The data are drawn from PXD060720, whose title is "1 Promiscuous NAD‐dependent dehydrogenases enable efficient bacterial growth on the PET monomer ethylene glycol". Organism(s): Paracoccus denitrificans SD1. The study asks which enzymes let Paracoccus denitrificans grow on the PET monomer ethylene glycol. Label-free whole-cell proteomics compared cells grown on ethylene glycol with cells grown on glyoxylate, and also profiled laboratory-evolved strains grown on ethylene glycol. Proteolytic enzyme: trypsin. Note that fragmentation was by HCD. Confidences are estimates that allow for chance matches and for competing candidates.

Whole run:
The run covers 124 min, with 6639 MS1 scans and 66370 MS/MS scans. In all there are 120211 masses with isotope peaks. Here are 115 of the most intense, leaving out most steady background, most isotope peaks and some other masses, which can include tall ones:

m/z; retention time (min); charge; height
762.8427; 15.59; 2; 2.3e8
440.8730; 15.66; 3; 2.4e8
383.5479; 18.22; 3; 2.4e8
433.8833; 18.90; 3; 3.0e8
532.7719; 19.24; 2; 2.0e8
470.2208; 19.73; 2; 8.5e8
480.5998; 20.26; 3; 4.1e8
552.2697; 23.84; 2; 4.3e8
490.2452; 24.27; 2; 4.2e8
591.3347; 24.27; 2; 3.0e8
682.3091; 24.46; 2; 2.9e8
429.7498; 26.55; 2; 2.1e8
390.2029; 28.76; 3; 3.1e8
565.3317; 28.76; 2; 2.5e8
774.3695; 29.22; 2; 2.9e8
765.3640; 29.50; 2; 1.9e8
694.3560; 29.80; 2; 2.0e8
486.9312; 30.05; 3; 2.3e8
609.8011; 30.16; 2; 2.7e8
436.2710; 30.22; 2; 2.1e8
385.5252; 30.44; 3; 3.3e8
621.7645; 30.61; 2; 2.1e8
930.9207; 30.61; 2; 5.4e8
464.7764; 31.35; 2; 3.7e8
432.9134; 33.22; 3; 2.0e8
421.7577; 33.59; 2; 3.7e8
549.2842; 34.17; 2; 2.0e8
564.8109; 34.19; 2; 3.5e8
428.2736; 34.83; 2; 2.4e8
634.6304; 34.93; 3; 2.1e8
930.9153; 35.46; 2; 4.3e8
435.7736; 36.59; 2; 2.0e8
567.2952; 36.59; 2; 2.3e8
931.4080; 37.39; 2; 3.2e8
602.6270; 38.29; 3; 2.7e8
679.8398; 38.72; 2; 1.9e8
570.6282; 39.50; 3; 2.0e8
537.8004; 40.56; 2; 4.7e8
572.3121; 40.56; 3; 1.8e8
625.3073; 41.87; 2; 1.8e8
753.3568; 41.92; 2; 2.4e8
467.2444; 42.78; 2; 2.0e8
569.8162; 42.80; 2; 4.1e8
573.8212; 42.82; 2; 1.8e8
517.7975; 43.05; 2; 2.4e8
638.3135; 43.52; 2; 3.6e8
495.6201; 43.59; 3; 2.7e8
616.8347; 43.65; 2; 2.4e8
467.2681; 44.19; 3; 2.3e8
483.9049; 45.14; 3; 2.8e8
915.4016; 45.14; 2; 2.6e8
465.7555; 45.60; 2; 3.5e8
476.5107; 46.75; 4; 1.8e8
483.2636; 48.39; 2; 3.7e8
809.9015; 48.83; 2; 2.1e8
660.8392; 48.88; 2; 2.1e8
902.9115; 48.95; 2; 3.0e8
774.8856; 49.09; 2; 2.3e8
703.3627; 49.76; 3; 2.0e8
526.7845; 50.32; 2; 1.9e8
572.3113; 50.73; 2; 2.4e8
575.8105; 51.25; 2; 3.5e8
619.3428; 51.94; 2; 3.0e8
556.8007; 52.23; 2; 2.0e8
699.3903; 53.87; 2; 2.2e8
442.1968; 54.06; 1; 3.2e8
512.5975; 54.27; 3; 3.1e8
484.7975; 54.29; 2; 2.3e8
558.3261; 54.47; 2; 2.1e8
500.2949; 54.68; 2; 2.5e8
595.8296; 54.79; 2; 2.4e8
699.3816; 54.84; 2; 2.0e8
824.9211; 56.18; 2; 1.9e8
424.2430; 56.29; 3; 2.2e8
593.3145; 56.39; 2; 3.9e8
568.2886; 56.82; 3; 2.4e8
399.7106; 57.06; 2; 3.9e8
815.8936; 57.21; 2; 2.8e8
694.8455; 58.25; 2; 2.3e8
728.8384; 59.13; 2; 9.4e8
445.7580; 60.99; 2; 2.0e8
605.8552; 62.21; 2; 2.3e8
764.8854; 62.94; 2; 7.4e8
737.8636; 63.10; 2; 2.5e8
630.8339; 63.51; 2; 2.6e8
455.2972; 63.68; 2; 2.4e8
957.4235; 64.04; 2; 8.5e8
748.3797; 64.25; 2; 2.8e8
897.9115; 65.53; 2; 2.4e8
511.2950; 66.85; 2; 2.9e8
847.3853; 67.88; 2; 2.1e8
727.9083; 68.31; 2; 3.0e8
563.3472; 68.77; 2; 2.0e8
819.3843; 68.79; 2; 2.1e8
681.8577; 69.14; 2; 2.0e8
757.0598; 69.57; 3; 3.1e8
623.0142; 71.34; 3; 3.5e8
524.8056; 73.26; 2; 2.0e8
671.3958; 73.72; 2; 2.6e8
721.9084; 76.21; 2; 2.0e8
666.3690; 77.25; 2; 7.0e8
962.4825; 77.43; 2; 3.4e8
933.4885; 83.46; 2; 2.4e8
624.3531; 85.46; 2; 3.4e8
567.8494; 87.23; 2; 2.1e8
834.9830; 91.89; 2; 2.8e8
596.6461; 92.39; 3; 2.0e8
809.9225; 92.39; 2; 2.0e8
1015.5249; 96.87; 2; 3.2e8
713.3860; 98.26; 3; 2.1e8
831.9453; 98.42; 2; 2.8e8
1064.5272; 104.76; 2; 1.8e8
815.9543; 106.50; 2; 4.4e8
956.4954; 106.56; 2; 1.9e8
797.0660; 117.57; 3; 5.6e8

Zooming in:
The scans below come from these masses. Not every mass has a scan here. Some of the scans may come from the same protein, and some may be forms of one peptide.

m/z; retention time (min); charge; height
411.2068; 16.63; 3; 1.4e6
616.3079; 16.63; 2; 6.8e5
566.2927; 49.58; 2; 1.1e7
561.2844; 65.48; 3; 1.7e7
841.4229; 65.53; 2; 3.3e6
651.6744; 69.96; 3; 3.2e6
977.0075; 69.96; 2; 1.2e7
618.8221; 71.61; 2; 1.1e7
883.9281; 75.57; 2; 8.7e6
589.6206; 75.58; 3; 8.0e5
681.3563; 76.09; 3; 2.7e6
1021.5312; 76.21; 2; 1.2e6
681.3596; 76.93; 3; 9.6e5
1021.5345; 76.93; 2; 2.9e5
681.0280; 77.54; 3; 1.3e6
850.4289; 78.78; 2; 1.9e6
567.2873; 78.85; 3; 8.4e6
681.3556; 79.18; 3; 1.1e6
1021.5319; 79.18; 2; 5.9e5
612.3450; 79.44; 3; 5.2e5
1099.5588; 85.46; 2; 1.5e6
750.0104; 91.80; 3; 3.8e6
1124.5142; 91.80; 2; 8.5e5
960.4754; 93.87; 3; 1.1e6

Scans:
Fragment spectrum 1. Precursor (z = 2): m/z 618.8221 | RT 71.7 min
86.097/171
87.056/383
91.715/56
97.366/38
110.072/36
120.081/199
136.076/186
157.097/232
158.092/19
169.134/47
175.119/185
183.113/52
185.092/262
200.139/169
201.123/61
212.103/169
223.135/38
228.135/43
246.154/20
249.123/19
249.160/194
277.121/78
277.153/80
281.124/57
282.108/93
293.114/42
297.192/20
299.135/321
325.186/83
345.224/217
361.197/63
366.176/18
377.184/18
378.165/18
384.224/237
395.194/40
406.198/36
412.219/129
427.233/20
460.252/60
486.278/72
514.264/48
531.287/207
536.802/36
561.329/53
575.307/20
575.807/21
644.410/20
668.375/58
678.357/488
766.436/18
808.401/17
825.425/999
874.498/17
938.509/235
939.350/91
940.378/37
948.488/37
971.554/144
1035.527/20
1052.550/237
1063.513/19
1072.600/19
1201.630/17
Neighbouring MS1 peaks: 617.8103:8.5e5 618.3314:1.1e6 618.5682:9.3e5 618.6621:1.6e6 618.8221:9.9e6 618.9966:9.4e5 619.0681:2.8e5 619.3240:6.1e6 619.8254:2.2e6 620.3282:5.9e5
Possible identities:
1. SPNIFFADVAR | 0.99
Fragment matches: immonium L/I 86.10, immonium N 87.06, immonium F 120.08, a2 157.10, y1-17 158.09, y1 175.12, b2 185.09, int NI-28 200.14, int PN 212.10, int NI 228.14, y2 246.15, b3-18 281.12, b3-17 282.11, b3 299.14, int PNI 325.19, y3 345.22, a4 384.22, b4-17 395.19, b4 412.22, y4 460.25, y5-17 514.26, y5 531.29, y10^2 575.31, y10^2+i 575.81, y6 678.36, y7-17 808.40, y7 825.43, y8 938.51, y9-17 1035.53, y9 1052.55
Probably co-isolated: LYEVFETPTELDLKR/3 at m/z 618.33, with b2 277.15, b3 406.20, y5 644.41, y7 874.50, y8 971.55, y9 1072.60

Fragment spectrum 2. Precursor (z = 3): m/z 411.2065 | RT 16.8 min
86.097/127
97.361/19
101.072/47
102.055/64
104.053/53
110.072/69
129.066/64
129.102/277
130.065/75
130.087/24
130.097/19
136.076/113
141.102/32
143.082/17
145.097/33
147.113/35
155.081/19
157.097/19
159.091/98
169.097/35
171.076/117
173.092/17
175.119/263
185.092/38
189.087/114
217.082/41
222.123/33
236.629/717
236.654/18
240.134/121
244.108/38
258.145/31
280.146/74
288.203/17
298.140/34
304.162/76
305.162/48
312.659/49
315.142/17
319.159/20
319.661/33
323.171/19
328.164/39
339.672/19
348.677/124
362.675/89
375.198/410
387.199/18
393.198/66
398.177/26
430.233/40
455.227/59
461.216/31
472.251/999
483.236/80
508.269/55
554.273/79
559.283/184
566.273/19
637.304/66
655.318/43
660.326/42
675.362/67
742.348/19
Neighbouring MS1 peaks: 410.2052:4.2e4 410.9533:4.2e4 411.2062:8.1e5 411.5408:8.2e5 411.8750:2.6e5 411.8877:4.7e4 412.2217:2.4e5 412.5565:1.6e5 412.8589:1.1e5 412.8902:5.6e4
Possible identities:
1. EKWGATSPAER | 0.99
Fragment matches: int GA-28 101.07, a1 102.06, int GA 129.07, int PA-28 141.10, int AT-28 145.10, int AT-18 155.08, int SP-28 157.10, immonium W 159.09, int PA 169.10, int TS-18 171.08, int AT 173.09, y1 175.12, int SP 185.09, int TS 189.09, y4^2 236.63, b2-18 240.13, int WG 244.11, b2 258.15, y5^2 280.15, int PAE 298.14, y2 304.16, int WGA 315.14, b6-18^2 328.16, y3 375.20, y4-17 455.23, y4 472.25, b4-18 483.24, b5-18 554.27, y5 559.28, b6-18 655.32, y6 660.33, b7-18 742.35

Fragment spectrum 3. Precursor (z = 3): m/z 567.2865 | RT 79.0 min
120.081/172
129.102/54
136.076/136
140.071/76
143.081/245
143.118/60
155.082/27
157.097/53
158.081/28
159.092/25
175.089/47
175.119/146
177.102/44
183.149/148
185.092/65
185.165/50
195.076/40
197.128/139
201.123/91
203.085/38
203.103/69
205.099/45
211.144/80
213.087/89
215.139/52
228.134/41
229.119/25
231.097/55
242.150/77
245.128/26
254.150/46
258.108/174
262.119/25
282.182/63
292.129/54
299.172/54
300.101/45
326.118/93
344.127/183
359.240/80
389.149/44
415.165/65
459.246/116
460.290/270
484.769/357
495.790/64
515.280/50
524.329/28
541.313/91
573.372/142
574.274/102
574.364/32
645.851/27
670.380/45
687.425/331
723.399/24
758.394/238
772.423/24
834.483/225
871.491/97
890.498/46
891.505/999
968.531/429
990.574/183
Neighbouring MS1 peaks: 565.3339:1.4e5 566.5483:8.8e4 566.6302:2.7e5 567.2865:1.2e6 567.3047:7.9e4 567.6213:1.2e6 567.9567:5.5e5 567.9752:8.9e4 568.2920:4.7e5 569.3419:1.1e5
Possible identities:
1. ETMAADLPLAIDHFR | 0.99
Fragment matches: immonium F 120.08, y1 175.12, a2 203.10, b2-18 213.09, b2 231.10, int AAD 258.11, int PLA 282.18, b3-18 344.13, int MAAD 389.15, b4-18 415.17, y3 459.25, y8^2 484.77, y9^2 541.31, y4 574.27, y6 758.39, y8 968.53

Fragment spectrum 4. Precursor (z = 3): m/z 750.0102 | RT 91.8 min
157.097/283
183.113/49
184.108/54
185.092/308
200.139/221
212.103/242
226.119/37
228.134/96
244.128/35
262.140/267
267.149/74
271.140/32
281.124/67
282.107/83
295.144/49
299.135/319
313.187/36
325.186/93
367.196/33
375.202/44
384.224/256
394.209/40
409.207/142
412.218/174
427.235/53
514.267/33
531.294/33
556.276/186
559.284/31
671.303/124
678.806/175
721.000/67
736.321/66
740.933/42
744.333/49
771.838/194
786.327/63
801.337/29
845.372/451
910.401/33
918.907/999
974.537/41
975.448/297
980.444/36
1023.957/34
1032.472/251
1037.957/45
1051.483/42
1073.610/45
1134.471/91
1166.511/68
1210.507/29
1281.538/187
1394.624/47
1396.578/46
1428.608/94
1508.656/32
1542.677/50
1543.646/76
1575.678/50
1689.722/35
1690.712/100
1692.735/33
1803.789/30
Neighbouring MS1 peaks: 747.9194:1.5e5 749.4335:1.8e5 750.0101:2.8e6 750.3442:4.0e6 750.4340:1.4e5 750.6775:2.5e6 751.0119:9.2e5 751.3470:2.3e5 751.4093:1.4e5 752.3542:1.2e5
Relative to scan 1, the neutral mass is about 1011.38 Da heavier. Recurring here: that scan's b2, b3 and b4. Shifted by that mass: that scan's y5 to 1542.68 (y13 here), y6 to 1689.72 (y14 here).
Possible identities:
1. SPNIFFADVAREDDDFFDK | 0.99
Fragment matches: a2 157.10, int PN-28 184.11, b2 185.09, int NI-28 200.14, int PN 212.10, int NI 228.13, y2-18 244.13, y2 262.14, int FF-28 267.15, a3 271.14, b3-18 281.12, b3-17 282.11, int FF 295.14, b3 299.14, int PNI 325.19, int NIF 375.20, a4 384.22, b4-18 394.21, y3 409.21, b4 412.22, a5 531.29, y4 556.28, b5 559.28, y5 671.30, y11^2 678.81, y18^3 721.00, y12^2 736.32, precursor-17^3 744.33, y13^2 771.84, y6 786.33, y14^2 845.37, y15-17^2 910.40, y15^2 918.91, y16^2 975.45, y17-17^2 1023.96, y17^2 1032.47, y13 1542.68, y14 1689.72, b15 1692.74

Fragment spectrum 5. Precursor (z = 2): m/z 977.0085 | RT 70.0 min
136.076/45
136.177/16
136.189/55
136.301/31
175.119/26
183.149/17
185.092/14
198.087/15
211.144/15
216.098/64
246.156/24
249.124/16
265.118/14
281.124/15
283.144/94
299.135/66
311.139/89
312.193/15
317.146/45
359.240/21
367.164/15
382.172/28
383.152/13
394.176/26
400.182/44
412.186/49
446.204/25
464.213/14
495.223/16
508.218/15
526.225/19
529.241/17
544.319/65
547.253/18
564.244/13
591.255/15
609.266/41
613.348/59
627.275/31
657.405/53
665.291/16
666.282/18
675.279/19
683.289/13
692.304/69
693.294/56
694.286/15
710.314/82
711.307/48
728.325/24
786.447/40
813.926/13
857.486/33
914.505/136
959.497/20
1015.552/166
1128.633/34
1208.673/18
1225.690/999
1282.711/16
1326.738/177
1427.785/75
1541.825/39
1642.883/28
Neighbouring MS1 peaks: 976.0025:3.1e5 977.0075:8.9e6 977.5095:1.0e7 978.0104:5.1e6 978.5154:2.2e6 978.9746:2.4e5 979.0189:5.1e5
Possible identities:
1. YFTNTTPITGAEIGQIAR | 0.99
Fragment matches: immonium Y 136.08, y1 175.12, int PI-28 183.15, int TN-18 198.09, int PI 211.14, int TN 216.10, y2 246.16, int FT 249.12, a2 283.14, int TNT-18 299.14, b2 311.14, int TPI 312.19, int TNT 317.15, y3 359.24, b3-18 394.18, b3 412.19, int FTNT 464.21, b4-18 508.22, b4 526.23, y5 544.32, b5-18 609.27, y12^2 613.35, b5 627.28, y6 657.41, b6-18 710.31, b6 728.33, y7 786.45, y8 857.49, y9 914.51, y10 1015.55, y11 1128.63, y12-17 1208.67, y12 1225.69, y13 1326.74, y14 1427.79, y15 1541.83, y16 1642.88

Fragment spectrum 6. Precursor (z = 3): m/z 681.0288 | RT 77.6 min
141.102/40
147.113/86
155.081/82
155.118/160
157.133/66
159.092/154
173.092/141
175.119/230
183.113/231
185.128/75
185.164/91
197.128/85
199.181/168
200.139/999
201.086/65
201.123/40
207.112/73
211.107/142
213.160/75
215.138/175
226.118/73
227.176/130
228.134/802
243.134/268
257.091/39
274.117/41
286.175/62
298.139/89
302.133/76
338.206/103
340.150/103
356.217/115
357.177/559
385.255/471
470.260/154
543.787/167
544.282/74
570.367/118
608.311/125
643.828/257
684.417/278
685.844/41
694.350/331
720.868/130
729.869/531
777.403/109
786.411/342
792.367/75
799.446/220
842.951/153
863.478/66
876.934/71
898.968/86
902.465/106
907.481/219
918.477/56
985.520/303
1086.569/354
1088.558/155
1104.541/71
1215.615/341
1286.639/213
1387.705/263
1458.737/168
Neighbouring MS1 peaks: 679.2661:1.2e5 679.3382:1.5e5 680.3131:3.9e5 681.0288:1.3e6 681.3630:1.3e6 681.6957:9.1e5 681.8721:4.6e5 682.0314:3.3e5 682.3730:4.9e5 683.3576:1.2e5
Possible identities:
1. NLELLATAETWDNGKPIR | 0.99
Fragment matches: int AT-18 155.08, int LA-28 157.13, immonium W 159.09, int AT 173.09, y1 175.12, int LA 185.13, int LL-28 199.18, a2 200.14, int AE 201.09, b2-17 211.11, int LE-28 215.14, int LL 227.18, b2 228.13, int LE 243.13, int LAT 286.18, int TAE 302.13, int LEL-18 338.21, b3-17 340.15, int LEL 356.22, b3 357.18, y3 385.26, b4 470.26, y9^2 543.79, y5 570.37, y10^2 608.31, y11^2 643.83, y6 684.42, y12-17^2 685.84, y12^2 694.35, y13-18^2 720.87, y13^2 729.87, y14-18^2 777.40, y14^2 786.41, y7 799.45, y15^2 842.95, y16-17^2 898.97, y16^2 907.48, y8 985.52, y9 1086.57, y10 1215.62, y11 1286.64, y12 1387.71, y13 1458.74

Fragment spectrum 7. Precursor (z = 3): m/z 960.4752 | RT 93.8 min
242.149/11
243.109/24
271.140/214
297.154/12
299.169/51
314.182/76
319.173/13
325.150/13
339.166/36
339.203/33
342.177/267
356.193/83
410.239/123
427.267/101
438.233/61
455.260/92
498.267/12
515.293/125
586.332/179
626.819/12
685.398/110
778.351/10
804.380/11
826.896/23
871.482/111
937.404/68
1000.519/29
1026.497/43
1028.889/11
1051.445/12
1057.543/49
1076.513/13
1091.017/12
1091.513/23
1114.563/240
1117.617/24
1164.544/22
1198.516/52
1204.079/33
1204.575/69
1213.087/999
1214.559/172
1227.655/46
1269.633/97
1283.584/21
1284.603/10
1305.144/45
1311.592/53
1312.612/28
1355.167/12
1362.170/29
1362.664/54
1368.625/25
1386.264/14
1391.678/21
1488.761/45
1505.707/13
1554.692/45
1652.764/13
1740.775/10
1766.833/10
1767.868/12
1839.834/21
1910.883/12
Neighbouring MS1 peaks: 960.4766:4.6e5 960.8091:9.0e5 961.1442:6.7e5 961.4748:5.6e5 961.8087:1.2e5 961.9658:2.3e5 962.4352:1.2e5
Possible identities:
1. GVNALPFEERYDNFIGGEWVAPVSGR | 0.99
Fragment matches: b3 271.14, int NAL 299.17, a4 314.18, y3 319.17, b4-17 325.15, b4 342.18, a5 427.27, b5-17 438.23, b5 455.26, y5-17 498.27, y5 515.29, y6 586.33, y7 685.40, b14^2 826.90, y8 871.48, y9 1000.52, y18^2 1026.50, y10 1057.54, y19^2 1091.02, y19^2+i 1091.51, y11 1114.56, y20^2 1164.54, y21-18^2 1204.08, y21-17^2 1204.58, y21^2 1213.09, y12 1227.66, y22^2 1269.63, y23^2 1305.14, y24^2 1362.17, y24^2+i 1362.66, b12 1391.68, y14 1488.76, b13 1505.71, b14 1652.76, y16 1766.83

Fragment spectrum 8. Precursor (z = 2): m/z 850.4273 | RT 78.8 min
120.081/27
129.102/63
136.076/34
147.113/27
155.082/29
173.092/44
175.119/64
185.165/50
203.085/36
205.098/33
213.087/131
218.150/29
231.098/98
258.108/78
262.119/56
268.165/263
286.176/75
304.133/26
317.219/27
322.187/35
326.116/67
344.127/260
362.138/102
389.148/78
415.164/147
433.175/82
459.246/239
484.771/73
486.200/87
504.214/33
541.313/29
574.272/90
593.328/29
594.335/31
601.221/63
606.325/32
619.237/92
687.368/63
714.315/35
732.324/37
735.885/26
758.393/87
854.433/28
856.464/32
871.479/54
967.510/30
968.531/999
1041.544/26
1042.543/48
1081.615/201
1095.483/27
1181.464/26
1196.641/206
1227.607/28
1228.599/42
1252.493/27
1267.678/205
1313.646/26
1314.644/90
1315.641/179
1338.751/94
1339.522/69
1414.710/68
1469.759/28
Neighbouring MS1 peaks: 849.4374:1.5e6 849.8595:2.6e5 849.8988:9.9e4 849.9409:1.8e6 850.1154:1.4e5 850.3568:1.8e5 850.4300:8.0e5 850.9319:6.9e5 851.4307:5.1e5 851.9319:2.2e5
Same neutral mass as scan 3, in a different charge state and at about the same time. Recurring here: scan 3's b2, y1, y3, y4, y6, y8, y8^2 and y9^2.
Possible identities:
1. ETMAADLPLAIDHFR | 0.99
Fragment matches: immonium F 120.08, y1 175.12, int MA 203.09, b2-18 213.09, b2 231.10, int AAD 258.11, int TMA 304.13, y2 322.19, b3-18 344.13, b3 362.14, int MAAD 389.15, b4-18 415.16, b4 433.18, y3 459.25, y8^2 484.77, b5-18 486.20, b5 504.21, y9^2 541.31, y4 574.27, b6 619.24, b7-18 714.32, b7 732.32, y6 758.39, y7 871.48, y8 968.53, y9 1081.62, y10 1196.64, y11 1267.68, y13 1469.76
Probably co-isolated: ATLVSDANAYVFEVAK/2 at m/z 849.44, with y1 147.11, b2 173.09, y2 218.15, b3 286.18, y3 317.22, y5 593.33, y12 1313.65

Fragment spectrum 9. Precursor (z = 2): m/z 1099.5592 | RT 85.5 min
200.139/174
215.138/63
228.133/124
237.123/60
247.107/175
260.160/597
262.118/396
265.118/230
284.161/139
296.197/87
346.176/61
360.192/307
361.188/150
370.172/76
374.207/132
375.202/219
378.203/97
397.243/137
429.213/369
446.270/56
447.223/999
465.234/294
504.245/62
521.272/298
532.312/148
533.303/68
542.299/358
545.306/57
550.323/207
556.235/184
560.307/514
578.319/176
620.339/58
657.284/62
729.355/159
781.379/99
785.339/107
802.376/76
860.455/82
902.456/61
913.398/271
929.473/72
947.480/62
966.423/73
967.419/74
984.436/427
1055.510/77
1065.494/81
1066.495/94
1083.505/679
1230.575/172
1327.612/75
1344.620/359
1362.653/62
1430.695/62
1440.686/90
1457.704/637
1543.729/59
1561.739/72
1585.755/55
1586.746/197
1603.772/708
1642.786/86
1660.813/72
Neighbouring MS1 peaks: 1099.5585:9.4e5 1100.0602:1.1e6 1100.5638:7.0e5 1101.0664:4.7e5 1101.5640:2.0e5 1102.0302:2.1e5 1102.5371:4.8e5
Possible identities: unknown

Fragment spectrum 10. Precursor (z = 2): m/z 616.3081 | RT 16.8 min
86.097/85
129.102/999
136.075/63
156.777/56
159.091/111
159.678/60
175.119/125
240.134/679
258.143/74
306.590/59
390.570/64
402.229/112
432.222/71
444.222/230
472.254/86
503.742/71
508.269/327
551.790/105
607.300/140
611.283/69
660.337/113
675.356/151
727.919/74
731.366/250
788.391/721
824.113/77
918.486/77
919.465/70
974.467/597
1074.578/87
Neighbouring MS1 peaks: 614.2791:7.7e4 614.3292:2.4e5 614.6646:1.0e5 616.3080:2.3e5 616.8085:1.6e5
Same neutral mass as scan 2, in a different charge state and at about the same time. Shared peaks include that scan's b2, y1, y4 and y6.
Possible identities:
1. EKWGATSPAER | 0.99
Fragment matches: immonium W 159.09, y1 175.12, b2-18 240.13, b2 258.14, b3 444.22, y4 472.25, y10^2 551.79, precursor-18^2 607.30, y6 660.34, y7 731.37, y8 788.39, y9 974.47

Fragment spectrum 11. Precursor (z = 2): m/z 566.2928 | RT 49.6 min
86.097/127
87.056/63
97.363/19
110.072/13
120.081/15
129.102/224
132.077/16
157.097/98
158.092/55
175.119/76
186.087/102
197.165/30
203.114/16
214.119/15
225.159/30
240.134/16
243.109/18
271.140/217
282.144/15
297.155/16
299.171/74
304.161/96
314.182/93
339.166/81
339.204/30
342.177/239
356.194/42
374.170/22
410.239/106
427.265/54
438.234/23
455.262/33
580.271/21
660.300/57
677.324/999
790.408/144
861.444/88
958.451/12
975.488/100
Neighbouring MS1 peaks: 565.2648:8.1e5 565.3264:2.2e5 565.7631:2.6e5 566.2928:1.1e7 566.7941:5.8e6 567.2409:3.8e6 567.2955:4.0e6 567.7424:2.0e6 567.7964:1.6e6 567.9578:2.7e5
Compared with scan 7, this peptide measures about 1747.83 Da lighter. The peaks in common include scan 7's b3, b4 and b5. Shifted by that mass, divided by the ion's charge: scan 7's y21^2 to 339.17 (y5^2 here).
Possible identities:
1. GVNALPFEER | 0.99
Fragment matches: immonium L/I 86.10, immonium N 87.06, immonium F 120.08, a2 129.10, b2 157.10, y1-17 158.09, y1 175.12, int NA 186.09, int VN 214.12, b3 271.14, int NAL 299.17, y2 304.16, a4 314.18, y5^2 339.17, b4 342.18, int PFE 374.17, a5 427.27, b5-17 438.23, b5 455.26, y4 580.27, y5-17 660.30, y5 677.32, y6 790.41, y7 861.44, y8 975.49

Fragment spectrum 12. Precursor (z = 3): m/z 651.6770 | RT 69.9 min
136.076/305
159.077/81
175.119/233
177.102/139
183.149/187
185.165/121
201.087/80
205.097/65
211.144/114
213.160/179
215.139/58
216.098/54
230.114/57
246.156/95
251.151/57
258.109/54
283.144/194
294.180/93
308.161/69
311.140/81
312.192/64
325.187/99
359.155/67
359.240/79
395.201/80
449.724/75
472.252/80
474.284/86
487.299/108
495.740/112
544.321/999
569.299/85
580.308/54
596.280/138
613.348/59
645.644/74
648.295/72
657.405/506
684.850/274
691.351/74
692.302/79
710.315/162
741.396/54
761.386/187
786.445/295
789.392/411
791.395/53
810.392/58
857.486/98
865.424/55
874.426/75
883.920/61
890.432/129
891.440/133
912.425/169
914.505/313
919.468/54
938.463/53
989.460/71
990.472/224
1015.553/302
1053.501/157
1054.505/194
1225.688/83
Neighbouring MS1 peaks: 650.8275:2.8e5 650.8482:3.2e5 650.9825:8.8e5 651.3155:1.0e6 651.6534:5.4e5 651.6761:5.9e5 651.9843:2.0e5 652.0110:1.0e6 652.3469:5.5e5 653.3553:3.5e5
Same neutral mass as scan 5, at another charge and at about the same time. Shared peaks include that scan's y5, y6, y7, y8, y9, y10, y12 and y12^2.
Possible identities:
1. YFTNTTPITGAEIGQIAR | 0.90
Fragment matches: immonium Y 136.08, int TG 159.08, y1 175.12, int PI-28 183.15, int AE 201.09, int PI 211.14, int IT 215.14, int TN 216.10, int TGA 230.11, y2 246.16, int GAE 258.11, a2 283.14, int TPI-18 294.18, b2 311.14, int TPI 312.19, int TGAE 359.16, y3 359.24, y4 487.30, y5 544.32, y12^2 613.35, y6 657.41, b6-18 710.32, y7 786.45, y8 857.49, y9 914.51, b8 938.46, y10 1015.55, y12 1225.69
Probably co-isolated: KGFEADLHYEATDWLR/3 at m/z 650.98, with y3 474.28, b6 648.30, b7 761.39, y7 890.43, y8 1053.50

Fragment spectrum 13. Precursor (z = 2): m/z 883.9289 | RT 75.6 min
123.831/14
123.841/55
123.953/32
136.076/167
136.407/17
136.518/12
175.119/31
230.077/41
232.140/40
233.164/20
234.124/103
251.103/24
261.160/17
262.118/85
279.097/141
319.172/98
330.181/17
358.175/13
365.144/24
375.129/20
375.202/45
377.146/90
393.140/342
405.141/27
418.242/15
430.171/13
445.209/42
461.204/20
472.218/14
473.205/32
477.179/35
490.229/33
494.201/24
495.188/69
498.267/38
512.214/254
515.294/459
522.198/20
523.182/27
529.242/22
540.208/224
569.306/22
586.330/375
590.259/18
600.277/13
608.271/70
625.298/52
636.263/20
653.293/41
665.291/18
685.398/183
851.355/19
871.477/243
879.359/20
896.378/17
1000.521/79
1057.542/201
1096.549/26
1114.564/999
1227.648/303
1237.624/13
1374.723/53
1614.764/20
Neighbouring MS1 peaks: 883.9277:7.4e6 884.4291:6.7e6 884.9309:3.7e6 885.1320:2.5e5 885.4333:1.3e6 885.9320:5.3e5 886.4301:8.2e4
Compared with scan 7, the neutral mass is about 1112.56 Da lighter. Recurring here: that scan's y5, y6, y7, y8, y9, y10, y11 and y12. Moved by the same mass: scan 7's b13 to 393.14 (b3 here), b14 to 540.21 (b4 here).
Possible identities:
1. YDNFIGGEWVAPVSGR | 0.99
Fragment matches: immonium Y 136.08, y1 175.12, int DN 230.08, y2 232.14, int FI-28 233.16, int NF-28 234.12, a2 251.10, int FI 261.16, int NF 262.12, b2 279.10, y3 319.17, a3 365.14, b3-18 375.13, int NFI 375.20, int DNF 377.15, b3 393.14, y4 418.24, int GGEW 430.17, int GEWV 472.22, int DNFI 490.23, y5-17 498.27, a4 512.21, y5 515.29, b4-18 522.20, b4-17 523.18, b4 540.21, y6-17 569.31, y6 586.33, a5 625.30, b5-17 636.26, b5 653.29, y7 685.40, y8 871.48, b8-17 879.36, b8 896.38, y9 1000.52, y10 1057.54, y11-18 1096.55, y11 1114.56, y12 1227.65, y13 1374.72

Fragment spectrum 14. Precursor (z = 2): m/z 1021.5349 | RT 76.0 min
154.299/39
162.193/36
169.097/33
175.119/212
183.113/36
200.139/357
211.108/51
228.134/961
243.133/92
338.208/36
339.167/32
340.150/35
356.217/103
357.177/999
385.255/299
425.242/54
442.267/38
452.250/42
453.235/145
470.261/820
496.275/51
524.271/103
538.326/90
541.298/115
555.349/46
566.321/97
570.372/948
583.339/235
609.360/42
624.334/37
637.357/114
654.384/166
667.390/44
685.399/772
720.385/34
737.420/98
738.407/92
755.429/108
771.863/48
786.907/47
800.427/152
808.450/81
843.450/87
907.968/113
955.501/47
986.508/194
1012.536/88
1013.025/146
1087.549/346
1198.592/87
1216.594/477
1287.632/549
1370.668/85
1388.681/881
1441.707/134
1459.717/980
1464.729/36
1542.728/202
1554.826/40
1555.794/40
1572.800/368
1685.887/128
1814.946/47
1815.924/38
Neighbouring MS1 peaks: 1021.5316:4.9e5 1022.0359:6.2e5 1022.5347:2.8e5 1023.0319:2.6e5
Relative to scan 6, the neutral mass is about 0.99 Da heavier. Recurring here: that scan's b2, b3, b4, y1, y3 and y5. Moved by the same mass: that scan's y6 to 685.40, y7 to 800.43, y8 to 986.51, y9 to 1087.55, y10 to 1216.59.
Possible identities:
1. NLELLATAETWDN(deam)GKPIR | 0.99
Fragment matches: y1 175.12, a2 200.14, b2-17 211.11, b2 228.13, int LE 243.13, int LEL-18 338.21, b3-18 339.17, b3-17 340.15, int LEL 356.22, b3 357.18, y3 385.26, a4 442.27, b4-18 452.25, b4-17 453.24, b4 470.26, a5 555.35, b5-17 566.32, y5 570.37, b5 583.34, b6-17 637.36, b6 654.38, y6 685.40, b7-18 737.42, b7-17 738.41, b7 755.43, y14^2 786.91, y7 800.43, b8-18 808.45, y15^2 843.45, y16^2 907.97, b9 955.50, y8 986.51, precursor-18^2 1012.54, precursor-17^2 1013.03, y9 1087.55, y10-18 1198.59, y10 1216.59, y11 1287.63, y12-18 1370.67, y12 1388.68, y13-18 1441.71, y13 1459.72, y14 1572.80, y15 1685.89

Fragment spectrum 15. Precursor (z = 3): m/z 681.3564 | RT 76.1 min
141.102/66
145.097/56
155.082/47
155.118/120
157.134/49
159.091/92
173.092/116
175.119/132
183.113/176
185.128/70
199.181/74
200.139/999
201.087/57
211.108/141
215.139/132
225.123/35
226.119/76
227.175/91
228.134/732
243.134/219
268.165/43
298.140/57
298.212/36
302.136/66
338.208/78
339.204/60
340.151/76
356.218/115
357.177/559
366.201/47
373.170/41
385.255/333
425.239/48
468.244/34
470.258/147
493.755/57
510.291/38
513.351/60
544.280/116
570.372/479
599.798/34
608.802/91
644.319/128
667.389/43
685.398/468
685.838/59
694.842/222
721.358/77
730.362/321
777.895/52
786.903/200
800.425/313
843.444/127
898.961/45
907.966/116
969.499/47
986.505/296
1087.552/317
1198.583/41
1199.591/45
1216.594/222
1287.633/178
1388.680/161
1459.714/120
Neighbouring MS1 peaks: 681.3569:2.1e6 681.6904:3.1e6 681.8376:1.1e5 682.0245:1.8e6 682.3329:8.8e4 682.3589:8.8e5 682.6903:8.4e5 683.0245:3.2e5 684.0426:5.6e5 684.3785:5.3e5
The same neutral mass as scan 14, at another charge and at about the same time. The peaks in common include scan 14's y9, y10, y11, y12, y13, y14^2, y15^2 and y16^2.
Possible identities:
1. NLELLATAETWDN(deam)GKPIR | 0.99
Fragment matches: int AT-28 145.10, int AT-18 155.08, int LA-28 157.13, immonium W 159.09, int AT 173.09, y1 175.12, int LA 185.13, int LL-28 199.18, a2 200.14, int AE 201.09, b2-17 211.11, int LE-28 215.14, int LE-18 225.12, int LL 227.18, b2 228.13, int LE 243.13, int LLA 298.21, int TAE 302.14, int LEL-18 338.21, b3-17 340.15, int LEL 356.22, b3 357.18, int ATAE 373.17, y3 385.26, b4 470.26, y8^2 493.76, y4 513.35, y9^2 544.28, y5 570.37, y10-18^2 599.80, y10^2 608.80, y11^2 644.32, y6 685.40, y12-18^2 685.84, y12^2 694.84, y13-18^2 721.36, y13^2 730.36, y14-18^2 777.90, y14^2 786.90, y7 800.43, y15^2 843.44, y16-18^2 898.96, y16^2 907.97, y8 986.51, y9 1087.55, y10-18 1198.58, y10-18+i 1199.59, y10 1216.59, y11 1287.63, y12 1388.68, y13 1459.71

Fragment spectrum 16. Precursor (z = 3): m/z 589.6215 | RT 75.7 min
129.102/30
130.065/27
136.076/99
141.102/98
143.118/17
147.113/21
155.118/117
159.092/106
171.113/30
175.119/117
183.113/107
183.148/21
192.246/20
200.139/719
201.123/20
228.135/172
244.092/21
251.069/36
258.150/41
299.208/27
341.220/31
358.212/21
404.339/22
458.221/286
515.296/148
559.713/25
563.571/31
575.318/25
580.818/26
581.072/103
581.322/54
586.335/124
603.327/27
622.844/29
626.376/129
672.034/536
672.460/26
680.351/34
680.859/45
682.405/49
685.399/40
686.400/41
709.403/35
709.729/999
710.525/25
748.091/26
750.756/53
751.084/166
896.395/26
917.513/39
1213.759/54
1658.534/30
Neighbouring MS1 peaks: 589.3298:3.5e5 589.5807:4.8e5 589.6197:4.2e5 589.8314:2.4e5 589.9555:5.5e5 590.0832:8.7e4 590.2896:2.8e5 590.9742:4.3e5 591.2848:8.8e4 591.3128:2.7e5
The same neutral mass as scan 13, at another charge and at about the same time. Recurring here: scan 13's b8, y1, y5, y6 and y7.
Possible identities:
1. YDNFIGGEWVAPVSGR | 0.90
Fragment matches: immonium Y 136.08, immonium W 159.09, y1 175.12, y5^2 258.15, y5 515.30, y6 586.34, y7 685.40, b8 896.40

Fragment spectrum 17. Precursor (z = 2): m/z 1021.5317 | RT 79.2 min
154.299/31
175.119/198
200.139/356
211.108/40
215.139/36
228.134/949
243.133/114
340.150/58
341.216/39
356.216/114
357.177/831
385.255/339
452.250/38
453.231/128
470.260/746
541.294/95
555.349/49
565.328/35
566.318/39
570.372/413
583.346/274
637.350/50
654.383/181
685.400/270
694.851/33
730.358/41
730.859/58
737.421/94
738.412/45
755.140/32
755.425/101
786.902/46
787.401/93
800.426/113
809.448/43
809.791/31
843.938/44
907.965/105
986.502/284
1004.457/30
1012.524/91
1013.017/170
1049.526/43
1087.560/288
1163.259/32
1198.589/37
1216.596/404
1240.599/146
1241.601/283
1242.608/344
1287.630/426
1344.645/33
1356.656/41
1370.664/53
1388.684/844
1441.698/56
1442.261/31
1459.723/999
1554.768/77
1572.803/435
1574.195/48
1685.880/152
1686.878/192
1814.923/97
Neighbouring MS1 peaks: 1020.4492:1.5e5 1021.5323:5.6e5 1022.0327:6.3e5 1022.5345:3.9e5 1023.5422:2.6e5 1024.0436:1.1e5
The same neutral mass as scan 15, in a different charge state, but 3 min later. Recurring here: scan 15's y10, y11, y12, y12^2, y13, y13^2, y14^2 and y16^2.
Possible identities:
1. NLELLATAETWDN(deam)GKPIR | 0.99
Fragment matches: y1 175.12, a2 200.14, b2-17 211.11, int LE-28 215.14, b2 228.13, int LE 243.13, b3-17 340.15, int LEL 356.22, b3 357.18, y3 385.26, b4-18 452.25, b4-17 453.23, b4 470.26, a5 555.35, b5-18 565.33, b5-17 566.32, y5 570.37, b5 583.35, b6-17 637.35, b6 654.38, y6 685.40, y12^2 694.85, y13^2 730.36, y13^2+i 730.86, b7-18 737.42, b7-17 738.41, b7 755.43, y14^2 786.90, y7 800.43, b8-17 809.45, y16^2 907.97, y8 986.50, precursor-18^2 1012.52, precursor-17^2 1013.02, y9 1087.56, y10-18 1198.59, y10 1216.60, y11 1287.63, y12-18 1370.66, y12 1388.68, y13-18 1441.70, y13 1459.72, y14-18 1554.77, y14 1572.80, y15 1685.88, y15+i 1686.88, y16 1814.92

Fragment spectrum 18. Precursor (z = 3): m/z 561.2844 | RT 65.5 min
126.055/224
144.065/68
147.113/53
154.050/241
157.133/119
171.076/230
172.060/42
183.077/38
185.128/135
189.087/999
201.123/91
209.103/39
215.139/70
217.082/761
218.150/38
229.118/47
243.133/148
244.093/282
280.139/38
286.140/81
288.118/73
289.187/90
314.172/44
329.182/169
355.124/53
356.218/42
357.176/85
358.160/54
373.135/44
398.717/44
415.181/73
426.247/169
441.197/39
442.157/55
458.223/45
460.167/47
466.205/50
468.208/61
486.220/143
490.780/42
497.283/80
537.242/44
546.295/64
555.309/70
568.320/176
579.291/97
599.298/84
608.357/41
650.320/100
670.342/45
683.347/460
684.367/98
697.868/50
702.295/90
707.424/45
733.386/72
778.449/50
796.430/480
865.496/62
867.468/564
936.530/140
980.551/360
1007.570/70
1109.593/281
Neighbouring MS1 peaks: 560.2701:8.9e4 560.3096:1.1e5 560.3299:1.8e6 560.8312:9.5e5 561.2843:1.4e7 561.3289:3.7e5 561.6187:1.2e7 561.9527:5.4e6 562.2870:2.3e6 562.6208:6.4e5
Possible identities:
1. SEAGDIELALDAAHAAK | 0.99
Fragment matches: y1 147.11, int LA-28 157.13, int LA 185.13, a2 189.09, y2-17 201.12, int AH 209.10, int IE-28 215.14, b2 217.08, y2 218.15, int DI 229.12, int IE 243.13, int AGD 244.09, int AAH 280.14, int GDI 286.14, b3 288.12, y3 289.19, int ELA 314.17, int IEL 356.22, int AGDI 357.18, int DIE 358.16, int EAGD 373.14, y8^2 398.72, int GDIE 415.18, y4 426.25, b5-18 442.16, b5 460.17, y10^2 490.78, y5 497.28, y11-18^2 546.30, y6 568.32, y7 683.35, y14^2 697.87, b7 702.30, y15^2 733.39, y8 796.43, y9 867.47, y10 980.55, y11 1109.59

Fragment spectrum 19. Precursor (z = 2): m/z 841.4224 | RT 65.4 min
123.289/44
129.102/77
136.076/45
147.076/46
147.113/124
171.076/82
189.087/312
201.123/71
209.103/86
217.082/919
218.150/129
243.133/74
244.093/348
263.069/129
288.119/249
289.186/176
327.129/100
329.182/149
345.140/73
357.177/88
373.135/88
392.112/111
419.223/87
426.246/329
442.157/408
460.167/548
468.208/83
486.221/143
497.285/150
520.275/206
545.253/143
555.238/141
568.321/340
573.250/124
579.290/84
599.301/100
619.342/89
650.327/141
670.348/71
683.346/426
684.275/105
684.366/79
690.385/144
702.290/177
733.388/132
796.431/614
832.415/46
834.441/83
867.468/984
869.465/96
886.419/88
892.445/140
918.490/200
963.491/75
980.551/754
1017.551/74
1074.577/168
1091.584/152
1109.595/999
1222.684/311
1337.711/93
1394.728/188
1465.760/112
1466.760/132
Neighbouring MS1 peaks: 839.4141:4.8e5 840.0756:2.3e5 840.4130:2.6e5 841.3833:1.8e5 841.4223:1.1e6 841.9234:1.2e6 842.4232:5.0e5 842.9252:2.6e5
Same neutral mass as scan 18, in a different charge state and at about the same time. Shared peaks include that scan's y5, y6, y7, y8, y9, y10, y11 and y15^2.
Possible identities:
1. SEAGDIELALDAAHAAK | 0.99
Fragment matches: y1-18 129.10, y1 147.11, a2 189.09, y2-17 201.12, int AH 209.10, b2 217.08, y2 218.15, int IE 243.13, int AGD 244.09, b3 288.12, y3 289.19, b4-18 327.13, b4 345.14, int AGDI 357.18, int EAGD 373.14, y4 426.25, b5-18 442.16, b5 460.17, y5 497.29, a6 545.25, b6-18 555.24, y6 568.32, b6 573.25, y7 683.35, b7 702.29, y15^2 733.39, y8 796.43, precursor-18^2 832.42, y9 867.47, b9 886.42, y10 980.55, y11-18 1091.58, y11 1109.60, y12 1222.68, y13 1337.71, y14 1394.73, y15 1465.76, y15+i 1466.76

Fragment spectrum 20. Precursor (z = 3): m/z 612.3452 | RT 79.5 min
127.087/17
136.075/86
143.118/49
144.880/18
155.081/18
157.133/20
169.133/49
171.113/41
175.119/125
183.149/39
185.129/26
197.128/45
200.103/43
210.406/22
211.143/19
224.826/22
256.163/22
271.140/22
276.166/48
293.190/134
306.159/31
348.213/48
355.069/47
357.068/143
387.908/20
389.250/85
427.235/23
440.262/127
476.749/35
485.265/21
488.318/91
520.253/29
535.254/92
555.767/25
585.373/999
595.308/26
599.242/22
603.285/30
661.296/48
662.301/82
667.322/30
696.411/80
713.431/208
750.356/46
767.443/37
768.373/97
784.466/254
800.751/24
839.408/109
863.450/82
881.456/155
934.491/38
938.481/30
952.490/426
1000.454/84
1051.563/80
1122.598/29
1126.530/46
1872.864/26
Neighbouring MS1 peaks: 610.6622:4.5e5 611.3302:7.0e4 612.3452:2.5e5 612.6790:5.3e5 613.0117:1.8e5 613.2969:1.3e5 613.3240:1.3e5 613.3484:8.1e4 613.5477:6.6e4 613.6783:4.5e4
Possible identities:
1. IDLHGMTLAVAQPVLTR | 0.99
Fragment matches: int AV-28 143.12, int LA-28 157.13, int PV-28 169.13, int AV 171.11, y1 175.12, int LA 185.13, int PV 197.13, int AQ 200.10, y2 276.17, y5^2 293.19, y6-18^2 348.21, y3 389.25, b9^2 476.75, y4 488.32, y5 585.37, b6 667.32, y6-17 696.41, y6 713.43, b7-18 750.36, y7-17 767.44, b7 768.37, y7 784.47, b8-18 863.45, b8 881.46, b9-18 934.49, b9 952.49, b10 1051.56, b11 1122.60

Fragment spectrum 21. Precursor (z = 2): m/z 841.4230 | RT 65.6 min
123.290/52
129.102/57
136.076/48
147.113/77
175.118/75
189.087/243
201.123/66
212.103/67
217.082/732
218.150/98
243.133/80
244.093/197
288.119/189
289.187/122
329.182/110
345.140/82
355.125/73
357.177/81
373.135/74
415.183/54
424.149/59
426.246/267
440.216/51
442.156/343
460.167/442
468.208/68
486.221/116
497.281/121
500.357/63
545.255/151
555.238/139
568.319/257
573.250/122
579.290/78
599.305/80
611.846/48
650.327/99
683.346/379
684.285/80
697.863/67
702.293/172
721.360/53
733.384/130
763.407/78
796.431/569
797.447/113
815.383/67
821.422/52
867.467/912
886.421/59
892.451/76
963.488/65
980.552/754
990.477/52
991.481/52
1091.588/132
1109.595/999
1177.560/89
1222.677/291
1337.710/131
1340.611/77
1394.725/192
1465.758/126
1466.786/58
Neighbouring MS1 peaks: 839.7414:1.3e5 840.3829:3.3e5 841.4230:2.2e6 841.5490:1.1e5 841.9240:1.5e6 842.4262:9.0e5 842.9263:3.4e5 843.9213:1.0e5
The same neutral mass as scan 18, in a different charge state and at about the same time. Recurring here: scan 18's y6, y7, y8, y9, y10, y11, y14^2 and y15^2.
Possible identities:
1. SEAGDIELALDAAHAAK | 0.99
Fragment matches: y1-18 129.10, y1 147.11, a2 189.09, y2-17 201.12, b2 217.08, y2 218.15, int IE 243.13, int AGD 244.09, b3 288.12, y3 289.19, b4 345.14, int AGDI 357.18, int EAGD 373.14, int GDIE 415.18, y4 426.25, b5-18 442.16, b5 460.17, y5 497.28, a6 545.26, b6-18 555.24, y6 568.32, b6 573.25, y12^2 611.85, y7 683.35, b7-18 684.29, y14^2 697.86, b7 702.29, y15^2 733.38, y8 796.43, b8 815.38, y9 867.47, b9 886.42, y10 980.55, y11-18 1091.59, y11 1109.60, y12 1222.68, y13 1337.71, y14 1394.73, y15 1465.76

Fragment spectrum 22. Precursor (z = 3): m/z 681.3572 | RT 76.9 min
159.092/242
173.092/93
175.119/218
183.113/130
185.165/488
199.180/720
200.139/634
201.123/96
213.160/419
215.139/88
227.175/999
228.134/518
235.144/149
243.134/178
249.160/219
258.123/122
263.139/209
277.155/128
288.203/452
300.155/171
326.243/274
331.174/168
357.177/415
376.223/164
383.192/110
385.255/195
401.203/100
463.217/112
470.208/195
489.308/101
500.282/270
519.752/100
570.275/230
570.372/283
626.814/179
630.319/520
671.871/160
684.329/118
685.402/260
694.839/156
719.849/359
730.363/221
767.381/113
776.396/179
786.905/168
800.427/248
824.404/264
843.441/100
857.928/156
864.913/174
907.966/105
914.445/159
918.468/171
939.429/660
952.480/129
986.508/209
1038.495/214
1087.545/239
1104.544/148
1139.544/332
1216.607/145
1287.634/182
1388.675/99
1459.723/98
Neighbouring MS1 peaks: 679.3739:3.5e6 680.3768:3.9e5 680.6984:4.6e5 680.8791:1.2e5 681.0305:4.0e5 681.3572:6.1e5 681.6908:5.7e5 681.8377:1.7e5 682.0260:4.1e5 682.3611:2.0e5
Same neutral mass as scan 17, at another charge, but 2 min earlier. Recurring here: that scan's y10, y11, y12, y12^2, y13, y13^2, y14^2 and y16^2.
Possible identities:
1. NLELLATAETWDN(deam)GKPIR | 0.99
Fragment matches: immonium W 159.09, y1 175.12, a2 200.14, b2 228.13, y2 288.20, b3 357.18, y3 385.26, y5 570.37, y6 685.40, y12^2 694.84, y13^2 730.36, y14^2 786.91, y7 800.43, y15^2 843.44, y16^2 907.97, y8 986.51, y9 1087.55, y10 1216.61, y11 1287.63, y12 1388.68, y13 1459.72

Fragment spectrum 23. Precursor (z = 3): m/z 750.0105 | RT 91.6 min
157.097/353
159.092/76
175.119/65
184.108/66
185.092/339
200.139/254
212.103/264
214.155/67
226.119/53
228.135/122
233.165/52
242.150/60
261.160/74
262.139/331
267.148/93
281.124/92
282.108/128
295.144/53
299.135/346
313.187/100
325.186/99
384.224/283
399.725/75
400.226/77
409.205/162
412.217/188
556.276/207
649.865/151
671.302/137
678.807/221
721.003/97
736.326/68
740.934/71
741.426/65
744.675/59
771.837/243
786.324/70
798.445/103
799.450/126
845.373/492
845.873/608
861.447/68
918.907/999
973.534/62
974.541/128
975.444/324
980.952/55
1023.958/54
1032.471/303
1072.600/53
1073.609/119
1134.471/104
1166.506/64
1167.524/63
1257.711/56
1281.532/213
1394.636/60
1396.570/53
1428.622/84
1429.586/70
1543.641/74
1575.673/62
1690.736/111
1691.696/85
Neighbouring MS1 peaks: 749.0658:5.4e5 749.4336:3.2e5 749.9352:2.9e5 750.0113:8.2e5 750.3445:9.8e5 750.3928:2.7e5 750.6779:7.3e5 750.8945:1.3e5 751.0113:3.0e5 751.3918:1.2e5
The same precursor as scan 4 and at about the same time. Recurring here: that scan's y11^2, y12^2, y13^2, y14^2, y15^2, y16^2, y17^2 and y18^3.
Possible identities:
1. SPNIFFADVAREDDDFFDK | 0.99
Fragment matches: a2 157.10, int PN-28 184.11, b2 185.09, int NI-28 200.14, int PN 212.10, int NI 228.14, int IF-28 233.17, int IF 261.16, y2 262.14, int FF-28 267.15, b3-18 281.12, b3-17 282.11, int FF 295.14, b3 299.14, int PNI 325.19, a4 384.22, y3 409.21, b4 412.22, y4 556.28, y5 671.30, y11^2 678.81, y18^3 721.00, y12^2 736.33, y13^2 771.84, y6 786.32, y14^2 845.37, y14^2+i 845.87, y15^2 918.91, y16^2 975.44, y17-17^2 1023.96, y17^2 1032.47

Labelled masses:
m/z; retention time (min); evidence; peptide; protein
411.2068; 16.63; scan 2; EKWGATSPAER; adh
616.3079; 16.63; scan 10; EKWGATSPAER; adh
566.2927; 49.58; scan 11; GVNALPFEER; adh
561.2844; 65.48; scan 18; SEAGDIELALDAAHAAK; adh
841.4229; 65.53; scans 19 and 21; SEAGDIELALDAAHAAK; adh
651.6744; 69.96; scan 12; YFTNTTPITGAEIGQIAR; adh
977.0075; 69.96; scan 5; YFTNTTPITGAEIGQIAR; adh
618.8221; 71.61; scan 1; SPNIFFADVAR; adh
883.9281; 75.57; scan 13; YDNFIGGEWVAPVSGR; adh
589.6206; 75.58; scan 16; YDNFIGGEWVAPVSGR; adh
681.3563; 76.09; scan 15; NLELLATAETWDN(deam)GKPIR; adh
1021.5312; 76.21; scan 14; NLELLATAETWDN(deam)GKPIR; adh
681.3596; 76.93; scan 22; NLELLATAETWDN(deam)GKPIR; adh
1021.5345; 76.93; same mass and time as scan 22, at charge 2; NLELLATAETWDN(deam)GKPIR; adh
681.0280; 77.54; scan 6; NLELLATAETWDNGKPIR; adh
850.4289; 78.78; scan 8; ETMAADLPLAIDHFR; adh
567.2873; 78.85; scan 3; ETMAADLPLAIDHFR; adh
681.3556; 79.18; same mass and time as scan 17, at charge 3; NLELLATAETWDN(deam)GKPIR; adh
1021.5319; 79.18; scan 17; NLELLATAETWDN(deam)GKPIR; adh
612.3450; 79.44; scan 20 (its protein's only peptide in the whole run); IDLHGMTLAVAQPVLTR; Smr protein/MutS2 (A1B5S7) (rests on one peptide)
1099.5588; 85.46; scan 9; unknown; -
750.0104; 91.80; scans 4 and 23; SPNIFFADVAREDDDFFDK; adh
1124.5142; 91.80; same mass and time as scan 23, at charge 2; SPNIFFADVAREDDDFFDK; adh
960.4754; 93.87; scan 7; GVNALPFEERYDNFIGGEWVAPVSGR; adh

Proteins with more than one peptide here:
- Scans 1, 2, 3, 4, 5, 6, 7, 8, 10, 11, 12, 13, 14, 15, 16, 17, 18, 19, 21, 22 and 23: 10 peptides of Aldehyde dehydrogenase (adh, A1B4L2). These scans cover residues 11-82, 96-128 and 269-287 of its 508 residues.